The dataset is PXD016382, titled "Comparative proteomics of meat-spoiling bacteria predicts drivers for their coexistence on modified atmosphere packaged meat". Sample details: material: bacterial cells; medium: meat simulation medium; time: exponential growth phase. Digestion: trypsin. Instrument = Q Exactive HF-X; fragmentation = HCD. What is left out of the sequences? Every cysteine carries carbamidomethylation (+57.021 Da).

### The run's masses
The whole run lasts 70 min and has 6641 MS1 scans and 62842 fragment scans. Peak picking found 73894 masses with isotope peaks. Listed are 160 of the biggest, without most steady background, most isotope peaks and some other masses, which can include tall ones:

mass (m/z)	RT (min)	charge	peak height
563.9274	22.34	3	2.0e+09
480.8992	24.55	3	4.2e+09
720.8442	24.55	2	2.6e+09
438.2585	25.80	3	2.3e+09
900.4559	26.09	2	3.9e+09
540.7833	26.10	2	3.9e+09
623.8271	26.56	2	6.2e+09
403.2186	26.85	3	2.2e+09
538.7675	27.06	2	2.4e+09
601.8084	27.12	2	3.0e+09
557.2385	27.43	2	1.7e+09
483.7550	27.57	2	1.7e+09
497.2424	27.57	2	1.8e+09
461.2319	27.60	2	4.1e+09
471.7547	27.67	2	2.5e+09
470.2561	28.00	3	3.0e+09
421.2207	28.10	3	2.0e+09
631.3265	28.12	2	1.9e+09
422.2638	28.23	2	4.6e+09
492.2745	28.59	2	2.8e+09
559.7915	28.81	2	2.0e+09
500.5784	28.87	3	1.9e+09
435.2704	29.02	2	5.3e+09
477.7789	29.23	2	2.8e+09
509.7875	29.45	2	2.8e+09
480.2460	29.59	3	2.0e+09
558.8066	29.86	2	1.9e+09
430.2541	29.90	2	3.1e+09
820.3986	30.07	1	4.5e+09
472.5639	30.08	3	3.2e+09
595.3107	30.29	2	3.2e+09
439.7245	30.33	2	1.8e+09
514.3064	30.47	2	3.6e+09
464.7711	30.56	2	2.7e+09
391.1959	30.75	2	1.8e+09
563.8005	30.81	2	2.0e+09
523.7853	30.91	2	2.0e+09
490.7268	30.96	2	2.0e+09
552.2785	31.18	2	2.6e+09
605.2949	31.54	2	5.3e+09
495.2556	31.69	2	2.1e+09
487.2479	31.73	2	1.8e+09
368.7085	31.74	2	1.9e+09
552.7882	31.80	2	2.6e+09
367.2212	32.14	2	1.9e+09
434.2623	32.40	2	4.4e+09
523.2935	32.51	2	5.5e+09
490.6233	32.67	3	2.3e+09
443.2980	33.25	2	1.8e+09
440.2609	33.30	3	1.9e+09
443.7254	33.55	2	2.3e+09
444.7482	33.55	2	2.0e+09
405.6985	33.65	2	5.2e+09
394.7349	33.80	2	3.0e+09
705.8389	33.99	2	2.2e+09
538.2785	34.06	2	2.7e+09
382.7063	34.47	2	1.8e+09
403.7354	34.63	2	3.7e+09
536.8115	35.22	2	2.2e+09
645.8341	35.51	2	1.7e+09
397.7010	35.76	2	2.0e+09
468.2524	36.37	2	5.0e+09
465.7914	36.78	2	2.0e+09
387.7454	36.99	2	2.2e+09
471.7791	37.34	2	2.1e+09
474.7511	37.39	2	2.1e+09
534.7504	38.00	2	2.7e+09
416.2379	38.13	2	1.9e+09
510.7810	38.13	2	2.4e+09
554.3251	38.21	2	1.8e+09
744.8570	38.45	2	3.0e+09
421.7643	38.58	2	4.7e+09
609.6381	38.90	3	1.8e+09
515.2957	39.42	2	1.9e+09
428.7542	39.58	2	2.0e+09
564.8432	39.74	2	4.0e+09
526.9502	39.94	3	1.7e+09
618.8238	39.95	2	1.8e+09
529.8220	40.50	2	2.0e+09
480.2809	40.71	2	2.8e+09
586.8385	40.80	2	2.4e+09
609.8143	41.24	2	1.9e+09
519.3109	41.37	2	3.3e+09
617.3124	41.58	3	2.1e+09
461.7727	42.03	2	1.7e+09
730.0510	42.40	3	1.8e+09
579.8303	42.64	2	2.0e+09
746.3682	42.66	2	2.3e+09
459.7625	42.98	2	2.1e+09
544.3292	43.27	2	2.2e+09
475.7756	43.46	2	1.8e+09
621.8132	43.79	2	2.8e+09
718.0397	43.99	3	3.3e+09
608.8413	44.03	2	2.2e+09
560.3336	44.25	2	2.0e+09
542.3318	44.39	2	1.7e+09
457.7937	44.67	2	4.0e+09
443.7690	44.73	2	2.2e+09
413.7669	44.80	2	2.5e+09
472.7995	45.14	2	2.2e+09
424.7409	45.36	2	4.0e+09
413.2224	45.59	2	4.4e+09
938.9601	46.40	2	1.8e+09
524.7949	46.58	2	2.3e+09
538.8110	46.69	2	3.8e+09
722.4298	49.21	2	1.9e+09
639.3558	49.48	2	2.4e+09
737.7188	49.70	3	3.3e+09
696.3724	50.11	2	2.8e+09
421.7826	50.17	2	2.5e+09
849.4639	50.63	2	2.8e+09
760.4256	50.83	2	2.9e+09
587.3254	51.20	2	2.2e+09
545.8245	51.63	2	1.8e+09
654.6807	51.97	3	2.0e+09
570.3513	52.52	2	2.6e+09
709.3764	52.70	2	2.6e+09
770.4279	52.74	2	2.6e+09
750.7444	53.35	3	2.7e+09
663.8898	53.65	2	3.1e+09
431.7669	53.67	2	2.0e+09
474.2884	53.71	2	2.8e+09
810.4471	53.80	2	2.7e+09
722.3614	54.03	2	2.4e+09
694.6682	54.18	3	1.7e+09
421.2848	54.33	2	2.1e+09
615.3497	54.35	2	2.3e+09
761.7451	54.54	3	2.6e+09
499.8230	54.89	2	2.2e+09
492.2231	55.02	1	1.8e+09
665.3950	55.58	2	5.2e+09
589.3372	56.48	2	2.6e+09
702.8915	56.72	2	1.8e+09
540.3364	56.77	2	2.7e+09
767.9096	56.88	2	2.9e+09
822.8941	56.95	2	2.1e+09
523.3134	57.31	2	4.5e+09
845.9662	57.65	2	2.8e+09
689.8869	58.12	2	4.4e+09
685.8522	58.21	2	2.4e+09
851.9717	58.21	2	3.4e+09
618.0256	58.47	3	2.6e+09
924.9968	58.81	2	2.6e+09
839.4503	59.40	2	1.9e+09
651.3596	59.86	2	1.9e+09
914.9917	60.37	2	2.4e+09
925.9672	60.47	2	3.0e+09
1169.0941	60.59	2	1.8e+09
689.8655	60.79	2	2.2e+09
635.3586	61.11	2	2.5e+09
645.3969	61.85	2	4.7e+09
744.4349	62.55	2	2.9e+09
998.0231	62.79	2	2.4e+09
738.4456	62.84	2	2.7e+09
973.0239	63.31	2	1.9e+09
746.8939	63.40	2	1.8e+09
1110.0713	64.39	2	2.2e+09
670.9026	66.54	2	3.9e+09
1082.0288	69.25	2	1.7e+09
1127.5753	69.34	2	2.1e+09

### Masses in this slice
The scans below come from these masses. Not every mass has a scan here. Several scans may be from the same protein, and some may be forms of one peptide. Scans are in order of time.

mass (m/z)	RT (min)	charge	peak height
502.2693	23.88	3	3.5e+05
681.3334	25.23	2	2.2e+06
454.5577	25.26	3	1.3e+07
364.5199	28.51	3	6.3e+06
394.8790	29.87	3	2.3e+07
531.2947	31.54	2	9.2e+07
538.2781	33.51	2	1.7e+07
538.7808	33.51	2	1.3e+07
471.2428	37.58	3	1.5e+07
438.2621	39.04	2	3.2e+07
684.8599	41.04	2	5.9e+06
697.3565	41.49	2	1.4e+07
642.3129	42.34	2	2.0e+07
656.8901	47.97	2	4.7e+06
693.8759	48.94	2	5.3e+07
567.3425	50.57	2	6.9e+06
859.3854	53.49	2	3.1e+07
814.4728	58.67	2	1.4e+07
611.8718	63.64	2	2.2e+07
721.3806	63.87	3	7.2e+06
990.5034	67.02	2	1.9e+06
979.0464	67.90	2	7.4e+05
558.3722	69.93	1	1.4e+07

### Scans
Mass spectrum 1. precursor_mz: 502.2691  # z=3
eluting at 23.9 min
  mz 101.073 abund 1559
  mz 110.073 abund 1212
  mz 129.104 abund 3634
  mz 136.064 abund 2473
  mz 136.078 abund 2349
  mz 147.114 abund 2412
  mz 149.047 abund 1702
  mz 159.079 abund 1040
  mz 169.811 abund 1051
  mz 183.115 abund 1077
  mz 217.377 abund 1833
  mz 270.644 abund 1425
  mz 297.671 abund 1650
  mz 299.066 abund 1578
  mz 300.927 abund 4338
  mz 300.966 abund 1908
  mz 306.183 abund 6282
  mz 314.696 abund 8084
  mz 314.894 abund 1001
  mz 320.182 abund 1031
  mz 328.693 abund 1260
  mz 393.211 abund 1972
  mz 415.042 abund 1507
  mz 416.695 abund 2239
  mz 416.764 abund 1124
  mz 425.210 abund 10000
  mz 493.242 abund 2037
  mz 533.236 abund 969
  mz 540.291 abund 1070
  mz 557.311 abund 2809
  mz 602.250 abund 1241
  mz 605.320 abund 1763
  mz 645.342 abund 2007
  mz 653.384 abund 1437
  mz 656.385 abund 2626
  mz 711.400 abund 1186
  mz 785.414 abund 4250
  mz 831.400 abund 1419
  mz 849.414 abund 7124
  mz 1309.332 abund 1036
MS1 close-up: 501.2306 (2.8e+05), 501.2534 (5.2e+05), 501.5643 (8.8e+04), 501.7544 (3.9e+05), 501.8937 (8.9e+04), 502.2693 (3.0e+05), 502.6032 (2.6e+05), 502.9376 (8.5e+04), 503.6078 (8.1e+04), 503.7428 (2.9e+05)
Annotation:
147.114,y1 +K
605.320,y5
849.414,y7 +PM[+15.9949]
425.210,y7++
129.104,b2++ +KK
557.311,b5 +GDQ
656.385,b6 +V
328.693,b6++
785.414,y7-CH4SO
831.400,y7-H2O
393.211,y7-CH4SO++
416.695,y7-NH3++
540.291,b5-NH3
270.644,b5-NH3++
320.182,b6-NH3++
101.073,immonium Q
Likeliest peptide: KKGDQVPM[+15.9949]EEVTK [0.75]

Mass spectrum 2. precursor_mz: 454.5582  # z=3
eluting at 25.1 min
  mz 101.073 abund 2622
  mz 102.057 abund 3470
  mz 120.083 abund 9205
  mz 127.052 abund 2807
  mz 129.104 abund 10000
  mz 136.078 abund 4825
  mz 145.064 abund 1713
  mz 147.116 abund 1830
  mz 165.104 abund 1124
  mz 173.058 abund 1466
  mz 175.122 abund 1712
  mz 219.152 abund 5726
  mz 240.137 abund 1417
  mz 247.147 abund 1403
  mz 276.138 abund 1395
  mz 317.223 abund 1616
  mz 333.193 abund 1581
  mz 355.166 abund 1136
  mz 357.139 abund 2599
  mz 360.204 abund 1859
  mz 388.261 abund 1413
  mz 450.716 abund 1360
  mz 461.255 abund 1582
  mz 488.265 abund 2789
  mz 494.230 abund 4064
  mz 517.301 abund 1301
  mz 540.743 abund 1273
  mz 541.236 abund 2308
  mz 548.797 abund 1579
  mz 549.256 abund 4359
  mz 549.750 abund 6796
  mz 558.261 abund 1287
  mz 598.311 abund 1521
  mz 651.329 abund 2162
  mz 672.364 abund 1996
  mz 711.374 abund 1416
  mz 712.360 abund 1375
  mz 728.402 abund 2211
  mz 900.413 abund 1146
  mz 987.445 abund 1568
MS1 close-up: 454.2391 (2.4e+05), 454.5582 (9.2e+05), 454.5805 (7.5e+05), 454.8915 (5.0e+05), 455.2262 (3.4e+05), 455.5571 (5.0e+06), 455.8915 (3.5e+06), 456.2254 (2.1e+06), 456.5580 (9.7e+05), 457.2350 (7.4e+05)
Annotation:
175.122,y1 +R
333.193,y3 +AS
461.255,y4 +Q
598.311,y5 +H
712.360,y6 +N
900.413,y8 +GM
450.716,y8++
987.445,y9 +S
494.230,y9++
558.261,y10++ +Q
247.147,b2 +VF
549.256,y10-H2O++
549.750,y10-NH3++
219.152,a2
127.052,internal SG-H2O
145.064,internal SG
276.138,internal FQ
101.073,immonium Q
120.083,immonium F
Likeliest peptide: VFQSGMNHQASR [0.99]

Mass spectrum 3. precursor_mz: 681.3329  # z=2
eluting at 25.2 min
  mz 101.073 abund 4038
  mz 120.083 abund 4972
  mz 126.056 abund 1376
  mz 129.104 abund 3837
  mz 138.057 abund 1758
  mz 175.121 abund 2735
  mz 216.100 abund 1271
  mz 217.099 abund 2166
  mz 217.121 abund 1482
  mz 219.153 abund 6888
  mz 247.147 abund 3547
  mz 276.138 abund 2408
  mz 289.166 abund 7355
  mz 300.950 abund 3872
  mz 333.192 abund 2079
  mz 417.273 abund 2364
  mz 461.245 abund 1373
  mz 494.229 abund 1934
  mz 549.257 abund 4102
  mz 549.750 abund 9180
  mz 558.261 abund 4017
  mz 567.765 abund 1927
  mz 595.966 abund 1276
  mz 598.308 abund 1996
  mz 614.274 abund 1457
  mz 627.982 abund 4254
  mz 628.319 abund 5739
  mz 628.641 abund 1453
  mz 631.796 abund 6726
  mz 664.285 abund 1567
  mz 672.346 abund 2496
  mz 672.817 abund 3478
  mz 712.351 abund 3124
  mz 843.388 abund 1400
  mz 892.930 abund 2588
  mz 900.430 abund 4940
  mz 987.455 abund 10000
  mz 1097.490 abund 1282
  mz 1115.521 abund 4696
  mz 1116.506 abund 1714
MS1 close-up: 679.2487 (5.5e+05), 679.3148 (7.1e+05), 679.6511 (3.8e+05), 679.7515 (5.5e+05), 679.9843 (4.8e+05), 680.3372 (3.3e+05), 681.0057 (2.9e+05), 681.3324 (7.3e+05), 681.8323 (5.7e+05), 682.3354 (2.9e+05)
The same neutral mass as scan 2, in a different charge state and at about the same time. The peaks in common include scan 2's y3, y4, y5, y6, y8, y9, y9++ and y10++.
Annotation:
175.121,y1 +R
333.192,y3 +AS
461.245,y4 +Q
598.308,y5 +H
712.351,y6 +N
843.388,y7 +M
900.430,y8 +G
987.455,y9 +S
494.229,y9++
1115.521,y10 +Q
558.261,y10++
631.796,y11++ +F
247.147,b2 +VF
1097.490,y10-H2O
549.257,y10-H2O++
549.750,y10-NH3++
219.153,a2
672.817,parent-NH3++
216.100,internal QS
276.138,internal FQ
101.073,immonium Q
120.083,immonium F
Likeliest peptide: VFQSGMNHQASR [0.99]

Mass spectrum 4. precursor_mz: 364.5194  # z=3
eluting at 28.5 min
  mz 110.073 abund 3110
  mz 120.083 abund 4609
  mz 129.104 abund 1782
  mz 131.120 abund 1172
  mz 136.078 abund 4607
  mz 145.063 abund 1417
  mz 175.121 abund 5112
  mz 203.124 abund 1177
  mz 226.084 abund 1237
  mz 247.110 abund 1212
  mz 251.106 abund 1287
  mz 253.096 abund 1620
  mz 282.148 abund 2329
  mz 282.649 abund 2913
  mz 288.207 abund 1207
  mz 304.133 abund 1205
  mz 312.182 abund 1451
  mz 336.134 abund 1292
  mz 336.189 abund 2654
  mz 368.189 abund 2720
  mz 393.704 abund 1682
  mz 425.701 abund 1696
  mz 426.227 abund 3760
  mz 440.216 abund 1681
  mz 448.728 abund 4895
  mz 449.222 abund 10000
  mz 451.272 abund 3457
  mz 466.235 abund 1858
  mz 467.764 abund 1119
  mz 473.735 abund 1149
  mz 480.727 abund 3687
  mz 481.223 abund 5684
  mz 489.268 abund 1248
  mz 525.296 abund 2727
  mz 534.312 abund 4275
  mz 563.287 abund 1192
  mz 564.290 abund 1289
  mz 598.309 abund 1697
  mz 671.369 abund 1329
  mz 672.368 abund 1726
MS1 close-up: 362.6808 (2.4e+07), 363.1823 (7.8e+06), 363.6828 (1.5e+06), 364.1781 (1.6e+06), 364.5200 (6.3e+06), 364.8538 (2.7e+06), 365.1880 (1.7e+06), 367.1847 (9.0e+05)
Annotation:
175.121,y1 +R
288.207,y2 +L
451.272,y3 +Y
598.309,y4 +M[+15.9949]
368.189,y5++ +H
425.701,y6++ +D
534.312,y4-CH4SO
671.369,y5-CH4SO
336.189,y5-CH4SO++
393.704,y6-CH4SO++
480.727,y7-H2O++
481.223,y7-NH3++
110.073,immonium H
136.078,immonium Y
Likeliest peptide: IQDHM[+15.9949]YLR [0.99]

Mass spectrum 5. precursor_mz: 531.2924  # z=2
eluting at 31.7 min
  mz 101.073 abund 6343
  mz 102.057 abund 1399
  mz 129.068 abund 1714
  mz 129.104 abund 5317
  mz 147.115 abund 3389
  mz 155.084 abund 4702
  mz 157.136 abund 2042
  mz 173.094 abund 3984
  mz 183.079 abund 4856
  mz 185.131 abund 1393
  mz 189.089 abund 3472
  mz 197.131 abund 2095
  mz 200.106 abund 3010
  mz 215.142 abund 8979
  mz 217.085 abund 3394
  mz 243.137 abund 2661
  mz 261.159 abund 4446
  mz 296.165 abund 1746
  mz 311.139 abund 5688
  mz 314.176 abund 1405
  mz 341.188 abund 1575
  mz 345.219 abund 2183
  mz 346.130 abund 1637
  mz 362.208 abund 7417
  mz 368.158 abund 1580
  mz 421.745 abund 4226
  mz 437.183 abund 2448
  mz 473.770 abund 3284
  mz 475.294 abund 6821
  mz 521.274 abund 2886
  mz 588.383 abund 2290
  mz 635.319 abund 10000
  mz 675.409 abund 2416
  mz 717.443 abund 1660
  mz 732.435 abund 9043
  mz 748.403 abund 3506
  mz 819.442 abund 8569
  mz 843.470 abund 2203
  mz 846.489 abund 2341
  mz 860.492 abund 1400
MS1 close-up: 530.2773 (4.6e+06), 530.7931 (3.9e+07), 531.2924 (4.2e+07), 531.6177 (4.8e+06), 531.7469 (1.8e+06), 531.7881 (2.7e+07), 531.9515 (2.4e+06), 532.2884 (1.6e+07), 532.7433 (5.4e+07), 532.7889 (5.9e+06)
Annotation:
147.115,y1 +K
261.159,y2 +N
362.208,y3 +T
475.294,y4 +L
588.383,y5 +I
675.409,y6 +S
732.435,y7 +G
860.492,y8 +Q
129.104,y1-H2O
843.470,y8-NH3
421.745,y8-H2O++
183.079,b2-H2O
311.139,b3-H2O
368.158,b4-H2O
102.057,a1
173.094,a2
197.131,internal LT-H2O
200.106,internal AQ
215.142,internal LT
101.073,immonium Q
Likeliest peptide: EAQGSILTNK selected as M+1 [0.90]

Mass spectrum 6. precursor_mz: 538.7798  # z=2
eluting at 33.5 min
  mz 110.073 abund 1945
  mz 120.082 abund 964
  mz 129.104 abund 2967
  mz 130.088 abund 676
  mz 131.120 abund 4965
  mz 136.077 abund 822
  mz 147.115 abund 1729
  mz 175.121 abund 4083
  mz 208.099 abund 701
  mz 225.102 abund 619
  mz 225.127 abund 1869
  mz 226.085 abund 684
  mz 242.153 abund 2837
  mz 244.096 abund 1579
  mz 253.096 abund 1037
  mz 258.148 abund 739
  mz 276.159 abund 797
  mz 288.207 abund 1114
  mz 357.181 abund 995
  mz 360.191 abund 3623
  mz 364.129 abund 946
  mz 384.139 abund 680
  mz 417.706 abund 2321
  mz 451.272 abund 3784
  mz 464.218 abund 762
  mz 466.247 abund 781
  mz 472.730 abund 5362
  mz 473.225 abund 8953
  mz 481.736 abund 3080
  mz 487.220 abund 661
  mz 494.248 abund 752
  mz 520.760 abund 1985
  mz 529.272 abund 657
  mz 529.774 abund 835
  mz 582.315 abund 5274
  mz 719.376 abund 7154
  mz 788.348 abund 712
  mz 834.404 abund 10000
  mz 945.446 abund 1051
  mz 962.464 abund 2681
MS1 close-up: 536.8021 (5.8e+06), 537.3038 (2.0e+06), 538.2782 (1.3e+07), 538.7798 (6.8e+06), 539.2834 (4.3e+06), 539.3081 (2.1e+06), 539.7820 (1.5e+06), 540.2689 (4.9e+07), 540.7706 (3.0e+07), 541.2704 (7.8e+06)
Annotation:
175.121,y1 +R
288.207,y2 +L
451.272,y3 +Y
582.315,y4 +M
719.376,y5 +H
360.191,y5++
834.404,y6 +D
417.706,y6++
962.464,y7 +Q
481.736,y7++
242.153,b2 +IQ
357.181,b3 +D
788.348,b6 +HMY
945.446,y7-NH3
472.730,y7-H2O++
473.225,y7-NH3++
225.127,b2-NH3
529.272,parent-H2O++
225.102,internal DH-CO
244.096,internal QD
253.096,internal DH
384.139,internal DHM
110.073,immonium H
136.077,immonium Y
529.774,parent-H2O++ isotope
Likeliest peptide: IQDHMYLR selected as M+1 [0.99]

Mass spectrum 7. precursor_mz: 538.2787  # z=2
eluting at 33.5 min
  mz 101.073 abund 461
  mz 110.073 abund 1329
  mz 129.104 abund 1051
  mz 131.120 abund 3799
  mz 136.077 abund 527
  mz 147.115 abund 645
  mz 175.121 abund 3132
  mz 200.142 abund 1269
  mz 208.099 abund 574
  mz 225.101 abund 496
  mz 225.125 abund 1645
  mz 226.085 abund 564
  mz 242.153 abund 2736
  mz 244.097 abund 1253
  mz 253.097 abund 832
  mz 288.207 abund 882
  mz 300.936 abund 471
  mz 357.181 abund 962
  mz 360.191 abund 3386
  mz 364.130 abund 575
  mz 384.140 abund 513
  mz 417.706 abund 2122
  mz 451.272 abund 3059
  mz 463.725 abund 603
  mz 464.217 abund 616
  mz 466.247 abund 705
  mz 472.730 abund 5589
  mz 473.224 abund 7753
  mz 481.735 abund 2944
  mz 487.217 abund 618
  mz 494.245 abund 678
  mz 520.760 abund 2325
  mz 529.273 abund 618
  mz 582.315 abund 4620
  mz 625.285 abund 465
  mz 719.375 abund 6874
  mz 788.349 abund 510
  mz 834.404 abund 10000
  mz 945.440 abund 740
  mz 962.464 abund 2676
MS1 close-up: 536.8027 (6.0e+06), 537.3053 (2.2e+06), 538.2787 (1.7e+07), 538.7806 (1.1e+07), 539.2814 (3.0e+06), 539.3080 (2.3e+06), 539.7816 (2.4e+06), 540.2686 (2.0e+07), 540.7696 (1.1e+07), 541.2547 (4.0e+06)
Relative to scan 4, the neutral mass is about 15.99 Da lighter. Recurring here: that scan's y1, y2 and y3. Shifted by that mass, divided by the ion's charge: that scan's y4 to 582.315, y5++ to 360.191, y6++ to 417.706.
Annotation:
175.121,y1 +R
288.207,y2 +L
451.272,y3 +Y
582.315,y4 +M
719.375,y5 +H
360.191,y5++
834.404,y6 +D
417.706,y6++
962.464,y7 +Q
481.735,y7++
242.153,b2 +IQ
357.181,b3 +D
494.245,b4 +H
625.285,b5 +M
788.349,b6 +Y
945.440,y7-NH3
472.730,y7-H2O++
473.224,y7-NH3++
225.125,b2-NH3
466.247,a4
529.273,parent-H2O++
225.101,internal DH-CO
244.097,internal QD
253.097,internal DH
384.140,internal DHM
101.073,immonium Q
110.073,immonium H
136.077,immonium Y
Likeliest peptide: IQDHMYLR [0.99]

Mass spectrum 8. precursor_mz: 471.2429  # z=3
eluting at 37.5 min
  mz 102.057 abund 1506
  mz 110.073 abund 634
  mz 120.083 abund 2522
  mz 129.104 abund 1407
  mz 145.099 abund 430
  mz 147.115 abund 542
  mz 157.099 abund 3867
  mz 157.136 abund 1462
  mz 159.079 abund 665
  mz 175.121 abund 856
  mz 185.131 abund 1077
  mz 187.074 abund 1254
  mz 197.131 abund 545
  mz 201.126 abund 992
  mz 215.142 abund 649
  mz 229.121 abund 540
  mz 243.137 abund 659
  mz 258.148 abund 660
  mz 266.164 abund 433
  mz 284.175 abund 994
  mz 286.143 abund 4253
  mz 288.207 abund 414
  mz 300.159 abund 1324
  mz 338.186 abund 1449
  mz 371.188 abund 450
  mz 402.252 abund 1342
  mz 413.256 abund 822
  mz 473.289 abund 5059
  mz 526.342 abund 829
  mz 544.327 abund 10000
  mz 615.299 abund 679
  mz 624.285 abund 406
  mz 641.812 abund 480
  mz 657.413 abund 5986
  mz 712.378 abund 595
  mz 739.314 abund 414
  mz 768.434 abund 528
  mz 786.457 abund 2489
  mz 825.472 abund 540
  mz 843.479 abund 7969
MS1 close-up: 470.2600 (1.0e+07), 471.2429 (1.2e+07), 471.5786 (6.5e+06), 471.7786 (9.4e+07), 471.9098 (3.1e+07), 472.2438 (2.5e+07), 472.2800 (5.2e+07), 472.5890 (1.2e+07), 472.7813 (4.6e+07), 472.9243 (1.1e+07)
Annotation:
175.121,y1 +R
338.186,y2 +Y
624.285,y5 +NGD
739.314,y6 +D
413.256,b4
526.342,b5 +L
120.083,immonium F
Likeliest peptide: KGQVLFDNGDYR [0.90]
Probable second peptide in the scan: VGELAANIR (2+), giving b2 157.099, b3 286.143, y2 288.207, y3 402.252, y4 473.289, y5 544.327, y6 657.413, b8 768.434, y7 786.457, y8 843.479

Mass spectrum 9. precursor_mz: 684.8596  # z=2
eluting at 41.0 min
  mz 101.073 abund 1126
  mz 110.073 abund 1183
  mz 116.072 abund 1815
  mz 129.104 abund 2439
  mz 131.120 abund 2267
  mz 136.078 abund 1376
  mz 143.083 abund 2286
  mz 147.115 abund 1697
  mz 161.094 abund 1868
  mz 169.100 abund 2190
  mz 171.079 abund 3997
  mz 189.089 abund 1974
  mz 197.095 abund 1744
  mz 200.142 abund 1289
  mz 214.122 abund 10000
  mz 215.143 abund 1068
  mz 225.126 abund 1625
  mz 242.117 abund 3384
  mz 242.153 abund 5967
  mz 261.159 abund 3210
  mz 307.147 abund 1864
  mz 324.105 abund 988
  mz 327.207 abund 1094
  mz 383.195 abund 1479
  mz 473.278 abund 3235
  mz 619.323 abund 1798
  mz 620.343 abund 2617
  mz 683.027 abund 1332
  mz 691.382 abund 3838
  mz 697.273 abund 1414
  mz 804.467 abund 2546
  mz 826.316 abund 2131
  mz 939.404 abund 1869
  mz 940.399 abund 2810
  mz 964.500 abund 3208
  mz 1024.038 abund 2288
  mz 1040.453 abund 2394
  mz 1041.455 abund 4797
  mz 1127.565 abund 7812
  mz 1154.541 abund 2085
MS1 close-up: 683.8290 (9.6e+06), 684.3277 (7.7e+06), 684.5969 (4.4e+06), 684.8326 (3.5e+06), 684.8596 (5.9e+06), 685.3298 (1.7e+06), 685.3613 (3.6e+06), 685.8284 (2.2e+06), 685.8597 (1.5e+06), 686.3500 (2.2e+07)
Annotation:
620.343,y6
691.382,y7 +A
804.467,y8 +L
964.500,y9 +C
1127.565,y10 +Y
242.153,b2 +IQ
225.126,b2-NH3
101.073,immonium Q
136.078,immonium Y
Likeliest peptide: IQYCLASSATVR [0.90]
Probable second peptide in the scan: VNITLECTECK (2+), giving y1 147.115, b2 214.122, y2 307.147, b3 327.207, y5 697.273, y6 826.316, y7 939.404, y8 1040.453

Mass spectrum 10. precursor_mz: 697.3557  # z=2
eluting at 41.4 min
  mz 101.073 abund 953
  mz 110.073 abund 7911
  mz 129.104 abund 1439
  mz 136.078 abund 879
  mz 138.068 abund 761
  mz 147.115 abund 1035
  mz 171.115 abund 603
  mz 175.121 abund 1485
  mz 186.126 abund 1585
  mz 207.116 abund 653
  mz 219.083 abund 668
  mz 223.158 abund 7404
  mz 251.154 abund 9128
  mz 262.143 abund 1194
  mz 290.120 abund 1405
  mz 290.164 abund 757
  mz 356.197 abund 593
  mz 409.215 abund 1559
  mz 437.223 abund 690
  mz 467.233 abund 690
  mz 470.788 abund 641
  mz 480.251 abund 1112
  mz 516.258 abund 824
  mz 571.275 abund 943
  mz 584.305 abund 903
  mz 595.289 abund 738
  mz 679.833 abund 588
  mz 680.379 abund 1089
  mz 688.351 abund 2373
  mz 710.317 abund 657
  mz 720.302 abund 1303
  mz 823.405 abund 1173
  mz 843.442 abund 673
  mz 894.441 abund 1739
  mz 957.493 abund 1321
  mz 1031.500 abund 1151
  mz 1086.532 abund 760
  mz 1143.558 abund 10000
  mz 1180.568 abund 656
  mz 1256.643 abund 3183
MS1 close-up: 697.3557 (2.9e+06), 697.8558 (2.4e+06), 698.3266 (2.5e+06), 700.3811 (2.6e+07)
Annotation:
175.121,y1 +R
680.379,y6
843.442,y7 +Y
957.493,y8 +N
1086.532,y9 +E
1143.558,y10 +G
1256.643,y11 +L
251.154,b2 +HL
437.223,b4 +GE
290.164,b3-H2O
223.158,a2
688.351,parent-H2O++
171.115,internal LG
110.073,immonium H
136.078,immonium Y
Likeliest peptide: HLGENYFSGTIR [0.99]

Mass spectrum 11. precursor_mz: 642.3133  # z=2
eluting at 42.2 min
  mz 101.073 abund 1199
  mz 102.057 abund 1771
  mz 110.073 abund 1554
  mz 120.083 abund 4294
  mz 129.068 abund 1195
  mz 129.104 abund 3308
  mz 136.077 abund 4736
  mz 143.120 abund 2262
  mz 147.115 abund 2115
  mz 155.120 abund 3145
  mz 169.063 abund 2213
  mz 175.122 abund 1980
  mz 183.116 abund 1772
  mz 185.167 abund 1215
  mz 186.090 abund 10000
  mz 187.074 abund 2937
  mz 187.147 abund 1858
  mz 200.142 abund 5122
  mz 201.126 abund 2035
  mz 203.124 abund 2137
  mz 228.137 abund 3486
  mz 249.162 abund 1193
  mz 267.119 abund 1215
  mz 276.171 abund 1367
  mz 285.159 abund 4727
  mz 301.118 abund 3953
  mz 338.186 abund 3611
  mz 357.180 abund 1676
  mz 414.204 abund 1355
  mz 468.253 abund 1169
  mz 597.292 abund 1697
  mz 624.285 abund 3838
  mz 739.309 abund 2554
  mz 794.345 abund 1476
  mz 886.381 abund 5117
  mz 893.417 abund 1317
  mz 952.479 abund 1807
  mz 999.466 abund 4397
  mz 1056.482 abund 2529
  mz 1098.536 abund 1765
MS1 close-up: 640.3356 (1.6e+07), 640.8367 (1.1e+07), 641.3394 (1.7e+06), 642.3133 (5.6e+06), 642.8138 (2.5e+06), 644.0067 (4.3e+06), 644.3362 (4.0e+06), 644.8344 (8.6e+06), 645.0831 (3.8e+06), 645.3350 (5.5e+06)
Relative to scan 8, the neutral mass is about 128.09 Da lighter. The peaks in common include that scan's y1, y2, y5 and y6. Moved by the same mass: that scan's b4 to 285.159 (b3 here).
Annotation:
175.122,y1 +R
338.186,y2 +Y
624.285,y5 +NGD
739.309,y6 +D
886.381,y7 +F
999.466,y8 +L
1098.536,y9 +V
186.090,b2 +GQ
285.159,b3 +V
169.063,b2-NH3
200.142,internal QV-CO
228.137,internal QV
101.073,immonium Q
120.083,immonium F
136.077,immonium Y
Likeliest peptide: GQVLFDNGDYR [0.99]

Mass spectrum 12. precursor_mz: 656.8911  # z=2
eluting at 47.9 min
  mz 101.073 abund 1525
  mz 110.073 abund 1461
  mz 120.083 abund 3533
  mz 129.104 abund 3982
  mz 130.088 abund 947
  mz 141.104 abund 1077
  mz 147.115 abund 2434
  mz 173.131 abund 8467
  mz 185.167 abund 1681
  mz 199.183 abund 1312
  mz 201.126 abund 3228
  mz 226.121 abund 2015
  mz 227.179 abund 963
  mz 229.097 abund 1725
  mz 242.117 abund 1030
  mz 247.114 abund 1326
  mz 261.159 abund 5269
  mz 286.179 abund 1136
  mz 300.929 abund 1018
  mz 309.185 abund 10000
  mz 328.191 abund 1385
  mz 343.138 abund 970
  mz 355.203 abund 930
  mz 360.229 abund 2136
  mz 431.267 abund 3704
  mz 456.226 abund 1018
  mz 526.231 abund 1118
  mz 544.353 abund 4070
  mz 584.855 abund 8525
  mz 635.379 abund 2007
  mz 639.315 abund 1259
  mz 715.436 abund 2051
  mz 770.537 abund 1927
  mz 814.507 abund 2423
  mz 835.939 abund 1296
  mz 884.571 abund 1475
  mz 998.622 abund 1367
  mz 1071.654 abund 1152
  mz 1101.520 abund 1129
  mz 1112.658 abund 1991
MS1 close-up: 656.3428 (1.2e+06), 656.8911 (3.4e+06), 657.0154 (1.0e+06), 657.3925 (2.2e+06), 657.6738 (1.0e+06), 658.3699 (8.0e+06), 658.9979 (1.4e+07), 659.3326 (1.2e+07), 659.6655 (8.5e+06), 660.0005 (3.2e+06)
Annotation:
147.115,y1 +K
261.159,y2 +N
360.229,y3 +V
431.267,y4 +A
544.353,y5 +L
884.571,y8 +NII
998.622,y9 +N
1112.658,y10 +N
201.126,b2 +SL
129.104,y1-H2O
130.088,y1-NH3
526.231,b5-NH3
639.315,b6-NH3
173.131,a2
343.138,internal NNN
456.226,internal LNNN
Likeliest peptide: SLNNNIILAVNK [0.99]

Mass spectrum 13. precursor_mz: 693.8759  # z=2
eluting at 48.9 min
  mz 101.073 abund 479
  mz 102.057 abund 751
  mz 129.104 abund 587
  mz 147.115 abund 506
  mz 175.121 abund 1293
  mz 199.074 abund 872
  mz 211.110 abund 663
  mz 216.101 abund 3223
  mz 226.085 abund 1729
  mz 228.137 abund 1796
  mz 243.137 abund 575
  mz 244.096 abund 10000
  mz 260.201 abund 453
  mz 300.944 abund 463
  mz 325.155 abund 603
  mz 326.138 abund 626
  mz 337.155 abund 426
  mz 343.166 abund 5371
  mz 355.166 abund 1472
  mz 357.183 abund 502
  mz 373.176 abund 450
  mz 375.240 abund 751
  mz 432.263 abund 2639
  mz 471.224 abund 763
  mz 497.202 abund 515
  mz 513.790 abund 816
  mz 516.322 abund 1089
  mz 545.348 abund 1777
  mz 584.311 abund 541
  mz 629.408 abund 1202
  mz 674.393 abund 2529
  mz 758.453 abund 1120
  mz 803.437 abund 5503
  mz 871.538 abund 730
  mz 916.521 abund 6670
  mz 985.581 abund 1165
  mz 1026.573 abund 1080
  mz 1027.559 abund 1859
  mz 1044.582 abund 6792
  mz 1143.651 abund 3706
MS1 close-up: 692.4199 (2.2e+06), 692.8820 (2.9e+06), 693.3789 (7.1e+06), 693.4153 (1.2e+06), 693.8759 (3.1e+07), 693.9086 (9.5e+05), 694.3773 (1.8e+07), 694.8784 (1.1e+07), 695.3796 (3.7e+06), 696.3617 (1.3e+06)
Annotation:
175.121,y1 +R
375.240,y3 +SI
432.263,y4 +G
545.348,y5 +L
674.393,y6 +E
803.437,y7 +E
916.521,y8 +L
1044.582,y9 +Q
1143.651,y10 +V
244.096,b2 +NE
343.166,b3 +V
471.224,b4 +Q
584.311,b5 +L
1026.573,y9-H2O
1027.559,y9-NH3
513.790,y9-H2O++
226.085,b2-H2O
325.155,b3-H2O
326.138,b3-NH3
216.101,a2
228.137,internal VQ
243.137,internal LE
357.183,internal EVQ
101.073,immonium Q
102.057,immonium E
Likeliest peptide: NEVQLEELGSIR [0.99]

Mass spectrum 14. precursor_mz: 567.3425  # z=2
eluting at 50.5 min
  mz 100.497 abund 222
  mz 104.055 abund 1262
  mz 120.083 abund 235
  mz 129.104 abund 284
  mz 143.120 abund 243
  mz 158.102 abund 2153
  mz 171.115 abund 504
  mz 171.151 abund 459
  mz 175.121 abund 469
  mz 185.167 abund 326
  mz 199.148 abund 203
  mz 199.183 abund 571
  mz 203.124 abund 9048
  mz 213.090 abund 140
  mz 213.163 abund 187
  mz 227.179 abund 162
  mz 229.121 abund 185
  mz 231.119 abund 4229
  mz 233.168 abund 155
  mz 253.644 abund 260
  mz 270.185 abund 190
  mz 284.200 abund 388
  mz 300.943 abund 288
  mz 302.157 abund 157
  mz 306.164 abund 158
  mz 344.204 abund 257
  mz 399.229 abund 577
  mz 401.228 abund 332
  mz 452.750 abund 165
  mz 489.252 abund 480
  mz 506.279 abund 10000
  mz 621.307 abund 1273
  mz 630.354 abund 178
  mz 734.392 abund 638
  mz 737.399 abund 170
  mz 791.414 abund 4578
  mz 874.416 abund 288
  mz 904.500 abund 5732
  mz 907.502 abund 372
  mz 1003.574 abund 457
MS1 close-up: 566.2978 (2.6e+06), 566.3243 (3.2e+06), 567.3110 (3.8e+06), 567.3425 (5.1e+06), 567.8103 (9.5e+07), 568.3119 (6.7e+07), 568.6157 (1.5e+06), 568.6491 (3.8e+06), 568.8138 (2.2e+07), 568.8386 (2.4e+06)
Annotation: -
Likeliest peptide: unidentified

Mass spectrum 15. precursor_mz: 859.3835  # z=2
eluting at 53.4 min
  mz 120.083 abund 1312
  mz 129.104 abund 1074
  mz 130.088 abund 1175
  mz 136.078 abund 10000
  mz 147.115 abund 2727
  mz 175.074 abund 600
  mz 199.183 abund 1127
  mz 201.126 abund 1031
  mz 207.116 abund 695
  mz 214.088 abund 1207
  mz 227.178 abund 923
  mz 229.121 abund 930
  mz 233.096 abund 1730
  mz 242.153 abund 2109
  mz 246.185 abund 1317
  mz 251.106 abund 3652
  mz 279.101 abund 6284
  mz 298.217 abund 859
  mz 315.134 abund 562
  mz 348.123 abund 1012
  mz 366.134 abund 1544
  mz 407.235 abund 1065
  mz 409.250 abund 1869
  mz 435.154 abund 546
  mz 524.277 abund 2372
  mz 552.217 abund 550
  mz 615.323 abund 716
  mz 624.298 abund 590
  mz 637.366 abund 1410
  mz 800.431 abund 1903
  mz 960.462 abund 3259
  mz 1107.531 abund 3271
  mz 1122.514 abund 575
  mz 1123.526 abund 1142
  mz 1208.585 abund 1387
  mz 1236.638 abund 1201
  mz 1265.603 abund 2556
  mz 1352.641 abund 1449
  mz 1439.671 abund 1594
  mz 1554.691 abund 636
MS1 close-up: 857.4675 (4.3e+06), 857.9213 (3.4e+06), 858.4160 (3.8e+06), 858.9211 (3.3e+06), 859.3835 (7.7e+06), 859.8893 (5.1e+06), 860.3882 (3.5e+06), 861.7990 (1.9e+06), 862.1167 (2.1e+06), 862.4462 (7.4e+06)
Annotation:
147.115,y1 +K
246.185,y2 +V
409.250,y3 +Y
524.277,y4 +D
637.366,y5 +L
800.431,y6 +Y
960.462,y7 +C
1107.531,y8 +F
1208.585,y9 +T
1265.603,y10 +G
1352.641,y11 +S
1439.671,y12 +S
1554.691,y13 +D
279.101,b2 +YD
366.134,b3 +S
129.104,y1-H2O
130.088,y1-NH3
624.298,y10-H2O++
348.123,b3-H2O
435.154,b4-H2O
251.106,a2
175.074,internal SS
201.126,internal LD-CO
229.121,internal LD
552.217,internal CYLD
120.083,immonium F
136.078,immonium Y
Likeliest peptide: YDSSGTFCYLDYVK [0.99]

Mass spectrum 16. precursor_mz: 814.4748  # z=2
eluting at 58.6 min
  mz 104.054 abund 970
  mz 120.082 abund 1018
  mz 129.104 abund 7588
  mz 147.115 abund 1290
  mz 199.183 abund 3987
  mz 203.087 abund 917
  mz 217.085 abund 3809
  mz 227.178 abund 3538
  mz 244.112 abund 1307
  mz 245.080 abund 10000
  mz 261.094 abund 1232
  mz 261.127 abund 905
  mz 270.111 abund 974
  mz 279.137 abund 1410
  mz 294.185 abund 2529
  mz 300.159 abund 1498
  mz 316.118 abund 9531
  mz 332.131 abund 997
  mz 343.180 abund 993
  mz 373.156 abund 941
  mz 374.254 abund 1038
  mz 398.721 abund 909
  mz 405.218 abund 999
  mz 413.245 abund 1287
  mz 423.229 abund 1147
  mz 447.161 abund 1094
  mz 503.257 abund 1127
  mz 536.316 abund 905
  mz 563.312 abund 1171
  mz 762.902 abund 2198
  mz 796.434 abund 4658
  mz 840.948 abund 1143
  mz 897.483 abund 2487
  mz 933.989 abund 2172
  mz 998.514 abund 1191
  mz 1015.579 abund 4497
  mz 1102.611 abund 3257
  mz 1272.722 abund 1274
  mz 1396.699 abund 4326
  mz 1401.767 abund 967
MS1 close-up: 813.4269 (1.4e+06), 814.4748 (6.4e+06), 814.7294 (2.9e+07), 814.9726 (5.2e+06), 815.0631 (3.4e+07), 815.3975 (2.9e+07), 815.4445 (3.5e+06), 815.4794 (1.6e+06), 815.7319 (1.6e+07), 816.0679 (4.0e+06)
Annotation:
147.115,y1 +K
563.312,y5
1015.579,y9
1102.611,y10 +S
1272.722,y12 +GL
1401.767,y13 +E
227.178,b2 +LL
413.245,b4 +EG
129.104,y1-H2O
199.183,a2
300.159,internal LEG
Likeliest peptide: LLEGLSPELLSVTEK [0.99]

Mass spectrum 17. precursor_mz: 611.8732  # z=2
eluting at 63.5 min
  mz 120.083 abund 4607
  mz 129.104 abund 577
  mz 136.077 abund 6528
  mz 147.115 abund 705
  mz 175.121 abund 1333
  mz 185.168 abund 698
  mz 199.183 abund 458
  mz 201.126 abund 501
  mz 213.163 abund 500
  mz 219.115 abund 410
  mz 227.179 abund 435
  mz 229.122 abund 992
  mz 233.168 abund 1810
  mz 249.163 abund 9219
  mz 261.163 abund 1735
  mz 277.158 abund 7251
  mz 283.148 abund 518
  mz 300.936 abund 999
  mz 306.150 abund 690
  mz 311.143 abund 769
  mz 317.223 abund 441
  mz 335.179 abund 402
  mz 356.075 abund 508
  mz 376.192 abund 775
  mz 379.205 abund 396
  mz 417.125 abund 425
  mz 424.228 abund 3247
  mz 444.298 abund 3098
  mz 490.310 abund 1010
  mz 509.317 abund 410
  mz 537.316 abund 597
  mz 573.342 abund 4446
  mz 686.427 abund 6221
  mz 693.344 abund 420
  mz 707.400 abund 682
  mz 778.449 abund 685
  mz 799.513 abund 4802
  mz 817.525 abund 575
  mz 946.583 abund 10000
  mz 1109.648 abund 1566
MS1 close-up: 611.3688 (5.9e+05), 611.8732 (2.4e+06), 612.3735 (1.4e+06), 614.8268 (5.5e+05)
Annotation:
175.121,y1 +R
444.298,y4 +GLV
573.342,y5 +E
686.427,y6 +I
799.513,y7 +L
946.583,y8 +F
1109.648,y9 +Y
277.158,b2 +IY
424.228,b3 +F
537.316,b4 +L
249.163,a2
509.317,a4
185.168,internal LV-CO
199.183,internal LI-CO
213.163,internal LV
227.179,internal LI
233.168,internal FL-CO
261.163,internal FL
283.148,internal YF-CO
311.143,internal YF
120.083,immonium F
136.077,immonium Y
Likeliest peptide: IYFLIEGLVR [0.99]

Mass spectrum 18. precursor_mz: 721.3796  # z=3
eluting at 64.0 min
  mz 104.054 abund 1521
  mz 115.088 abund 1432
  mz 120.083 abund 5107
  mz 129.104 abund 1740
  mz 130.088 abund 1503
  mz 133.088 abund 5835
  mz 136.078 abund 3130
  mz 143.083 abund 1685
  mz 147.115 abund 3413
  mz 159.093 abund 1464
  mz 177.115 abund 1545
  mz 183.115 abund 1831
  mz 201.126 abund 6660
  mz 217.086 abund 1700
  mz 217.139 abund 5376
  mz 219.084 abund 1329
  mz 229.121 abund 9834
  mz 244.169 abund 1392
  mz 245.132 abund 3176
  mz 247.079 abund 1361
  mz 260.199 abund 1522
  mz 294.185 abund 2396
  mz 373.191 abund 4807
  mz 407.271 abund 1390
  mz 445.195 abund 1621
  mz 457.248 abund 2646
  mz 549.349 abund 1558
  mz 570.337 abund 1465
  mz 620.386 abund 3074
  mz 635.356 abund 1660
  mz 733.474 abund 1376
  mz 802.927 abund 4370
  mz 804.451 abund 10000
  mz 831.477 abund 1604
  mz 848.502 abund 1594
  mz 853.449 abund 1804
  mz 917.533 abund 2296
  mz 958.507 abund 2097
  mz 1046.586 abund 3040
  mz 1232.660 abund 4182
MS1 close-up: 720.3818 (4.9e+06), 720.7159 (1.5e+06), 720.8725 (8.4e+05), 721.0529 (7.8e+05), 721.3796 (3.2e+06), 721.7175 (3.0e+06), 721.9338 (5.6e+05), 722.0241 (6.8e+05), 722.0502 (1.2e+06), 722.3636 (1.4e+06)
Annotation:
147.115,y1 +K
294.185,y2 +F
457.248,y3 +Y
570.337,y4 +L
804.451,y6 +PH
917.533,y7 +I
1046.586,y8 +E
1232.660,y9 +W
802.927,y12++ +PFQ
229.121,b2 +ID
853.449,b14++
129.104,y1-H2O
130.088,y1-NH3
958.507,y15-H2O++
201.126,a2
217.086,internal DT
245.132,internal PF
373.191,internal PFQ
445.195,internal DIDT
120.083,immonium F
136.078,immonium Y
159.093,immonium W
Likeliest peptide: IDIDTPFQWEIPHLYFK [0.99]

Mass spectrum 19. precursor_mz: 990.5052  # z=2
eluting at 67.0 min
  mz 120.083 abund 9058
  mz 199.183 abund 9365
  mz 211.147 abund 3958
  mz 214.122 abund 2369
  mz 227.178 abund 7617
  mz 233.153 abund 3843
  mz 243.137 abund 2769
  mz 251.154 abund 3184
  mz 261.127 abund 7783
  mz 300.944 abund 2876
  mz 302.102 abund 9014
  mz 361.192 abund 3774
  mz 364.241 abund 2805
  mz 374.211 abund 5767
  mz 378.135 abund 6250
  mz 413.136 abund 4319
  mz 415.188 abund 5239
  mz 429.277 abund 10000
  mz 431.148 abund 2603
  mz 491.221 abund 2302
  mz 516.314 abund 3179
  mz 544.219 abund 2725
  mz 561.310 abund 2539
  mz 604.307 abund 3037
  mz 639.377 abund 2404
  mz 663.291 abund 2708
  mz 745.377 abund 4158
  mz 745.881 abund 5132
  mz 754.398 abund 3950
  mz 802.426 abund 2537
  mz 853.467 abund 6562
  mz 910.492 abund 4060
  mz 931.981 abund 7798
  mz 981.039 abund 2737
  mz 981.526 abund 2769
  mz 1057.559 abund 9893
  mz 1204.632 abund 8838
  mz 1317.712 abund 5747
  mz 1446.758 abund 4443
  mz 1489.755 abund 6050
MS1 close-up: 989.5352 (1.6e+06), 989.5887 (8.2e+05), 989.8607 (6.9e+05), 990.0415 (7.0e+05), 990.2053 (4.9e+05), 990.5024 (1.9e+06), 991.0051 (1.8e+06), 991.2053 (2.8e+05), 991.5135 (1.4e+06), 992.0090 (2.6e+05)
Annotation:
233.153,y2 +IT
663.291,y6
251.154,b2 +HL
364.241,b3 +I
639.377,b5 +FQ
754.398,b6 +D
853.467,b7 +V
910.492,b8 +G
1057.559,b9 +F
1204.632,b10 +F
1317.712,b11 +L
1446.758,b12 +E
302.102,internal EN[+0.9840]G
415.188,internal LEN[+0.9840]G
431.148,internal EN[+0.9840]GE
120.083,immonium F
Likeliest peptide: HLIFQDVGFFLEN[+0.9840]GEIT [0.95]

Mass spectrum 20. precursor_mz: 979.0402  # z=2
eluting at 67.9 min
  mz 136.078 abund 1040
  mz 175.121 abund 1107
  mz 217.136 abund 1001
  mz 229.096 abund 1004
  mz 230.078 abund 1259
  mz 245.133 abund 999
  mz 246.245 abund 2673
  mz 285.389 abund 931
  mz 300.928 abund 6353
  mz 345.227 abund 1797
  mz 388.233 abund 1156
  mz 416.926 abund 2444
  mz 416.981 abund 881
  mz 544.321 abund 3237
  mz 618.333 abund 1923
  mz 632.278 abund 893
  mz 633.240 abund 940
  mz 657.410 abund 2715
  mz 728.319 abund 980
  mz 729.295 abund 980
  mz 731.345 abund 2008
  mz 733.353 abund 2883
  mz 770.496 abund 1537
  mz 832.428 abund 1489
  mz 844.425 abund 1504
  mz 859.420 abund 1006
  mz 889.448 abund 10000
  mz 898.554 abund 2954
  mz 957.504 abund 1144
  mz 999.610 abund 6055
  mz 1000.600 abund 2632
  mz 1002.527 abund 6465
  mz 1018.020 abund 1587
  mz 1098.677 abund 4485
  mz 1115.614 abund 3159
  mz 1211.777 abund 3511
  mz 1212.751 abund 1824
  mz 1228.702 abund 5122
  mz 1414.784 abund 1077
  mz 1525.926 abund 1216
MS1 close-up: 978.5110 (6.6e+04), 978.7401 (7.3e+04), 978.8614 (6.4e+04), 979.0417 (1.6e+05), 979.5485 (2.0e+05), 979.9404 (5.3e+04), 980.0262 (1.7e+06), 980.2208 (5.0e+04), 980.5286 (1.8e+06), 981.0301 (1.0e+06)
Annotation: -
Likeliest peptide: none found
Some peaks fit a peptide that may have been co-isolated: GQDPFSVLLLGVDTGDLGR (2+), giving y1 175.121, y3 345.227, b8 844.425, b9 957.504, y10 1002.527, y14 1414.784

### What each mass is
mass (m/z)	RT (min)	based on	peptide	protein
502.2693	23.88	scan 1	KKGDQVPM[+15.9949]EEVTK (uncertain)	PRD domain-containing protein (A0AAW9JWL8), if the peptide is right
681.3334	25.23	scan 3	VFQSGMNHQASR	PRD domain-containing protein (A0AAW9JWL8)
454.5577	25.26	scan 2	VFQSGMNHQASR	PRD domain-containing protein (A0AAW9JWL8)
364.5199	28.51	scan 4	IQDHM[+15.9949]YLR	Crp/Fnr family transcriptional regulator (A0AAW9JQV1)
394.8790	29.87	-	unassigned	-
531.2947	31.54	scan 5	EAQGSILTNK selected as M+1	-
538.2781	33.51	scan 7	IQDHMYLR	Crp/Fnr family transcriptional regulator (A0AAW9JQV1)
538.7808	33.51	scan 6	IQDHMYLR selected as M+1	Crp/Fnr family transcriptional regulator (A0AAW9JQV1)
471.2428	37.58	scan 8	KGQVLFDNGDYR	Crp/Fnr family transcriptional regulator (A0AAW9JQV1)
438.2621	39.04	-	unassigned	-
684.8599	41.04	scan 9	IQYCLASSATVR	Crp/Fnr family transcriptional regulator (A0AAW9JQV1)
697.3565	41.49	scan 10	HLGENYFSGTIR	Crp/Fnr family transcriptional regulator (A0AAW9JQV1)
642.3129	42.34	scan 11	GQVLFDNGDYR	Crp/Fnr family transcriptional regulator (A0AAW9JQV1)
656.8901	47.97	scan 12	SLNNNIILAVNK	PRD domain-containing protein (A0AAW9JWL8)
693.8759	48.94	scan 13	NEVQLEELGSIR	Crp/Fnr family transcriptional regulator (A0AAW9JQV1)
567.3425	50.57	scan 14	unassigned	-
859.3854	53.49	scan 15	YDSSGTFCYLDYVK	Crp/Fnr family transcriptional regulator (A0AAW9JQV1)
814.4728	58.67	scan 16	LLEGLSPELLSVTEK	PRD domain-containing protein (A0AAW9JWL8)
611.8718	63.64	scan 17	IYFLIEGLVR	Crp/Fnr family transcriptional regulator (A0AAW9JQV1)
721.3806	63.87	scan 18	IDIDTPFQWEIPHLYFK	PRD domain-containing protein (A0AAW9JWL8)
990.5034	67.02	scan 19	HLIFQDVGFFLEN[+0.9840]GEIT	Crp/Fnr family transcriptional regulator (A0AAW9JQV1)
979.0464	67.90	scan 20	unassigned	-
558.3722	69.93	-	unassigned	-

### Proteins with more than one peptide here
- Scans 2, 3, 12, 16 and 18: 4 peptides of PRD domain-containing protein (RAK27_00305, A0AAW9JWL8). These scans cover residues 7-18, 48-74 and 110-126 of its 275 residues. Scan 1 may belong here too.
- Scans 4, 6, 7, 8, 9, 10, 11, 13, 15, 17 and 19: 9 peptides of Crp/Fnr family transcriptional regulator (RAK27_03300, A0AAW9JQV1). These scans cover residues 4-15, 31-38, 42-53, 56-65, 69-82, 147-158, 169-180 and 220-236 of its 236 residues.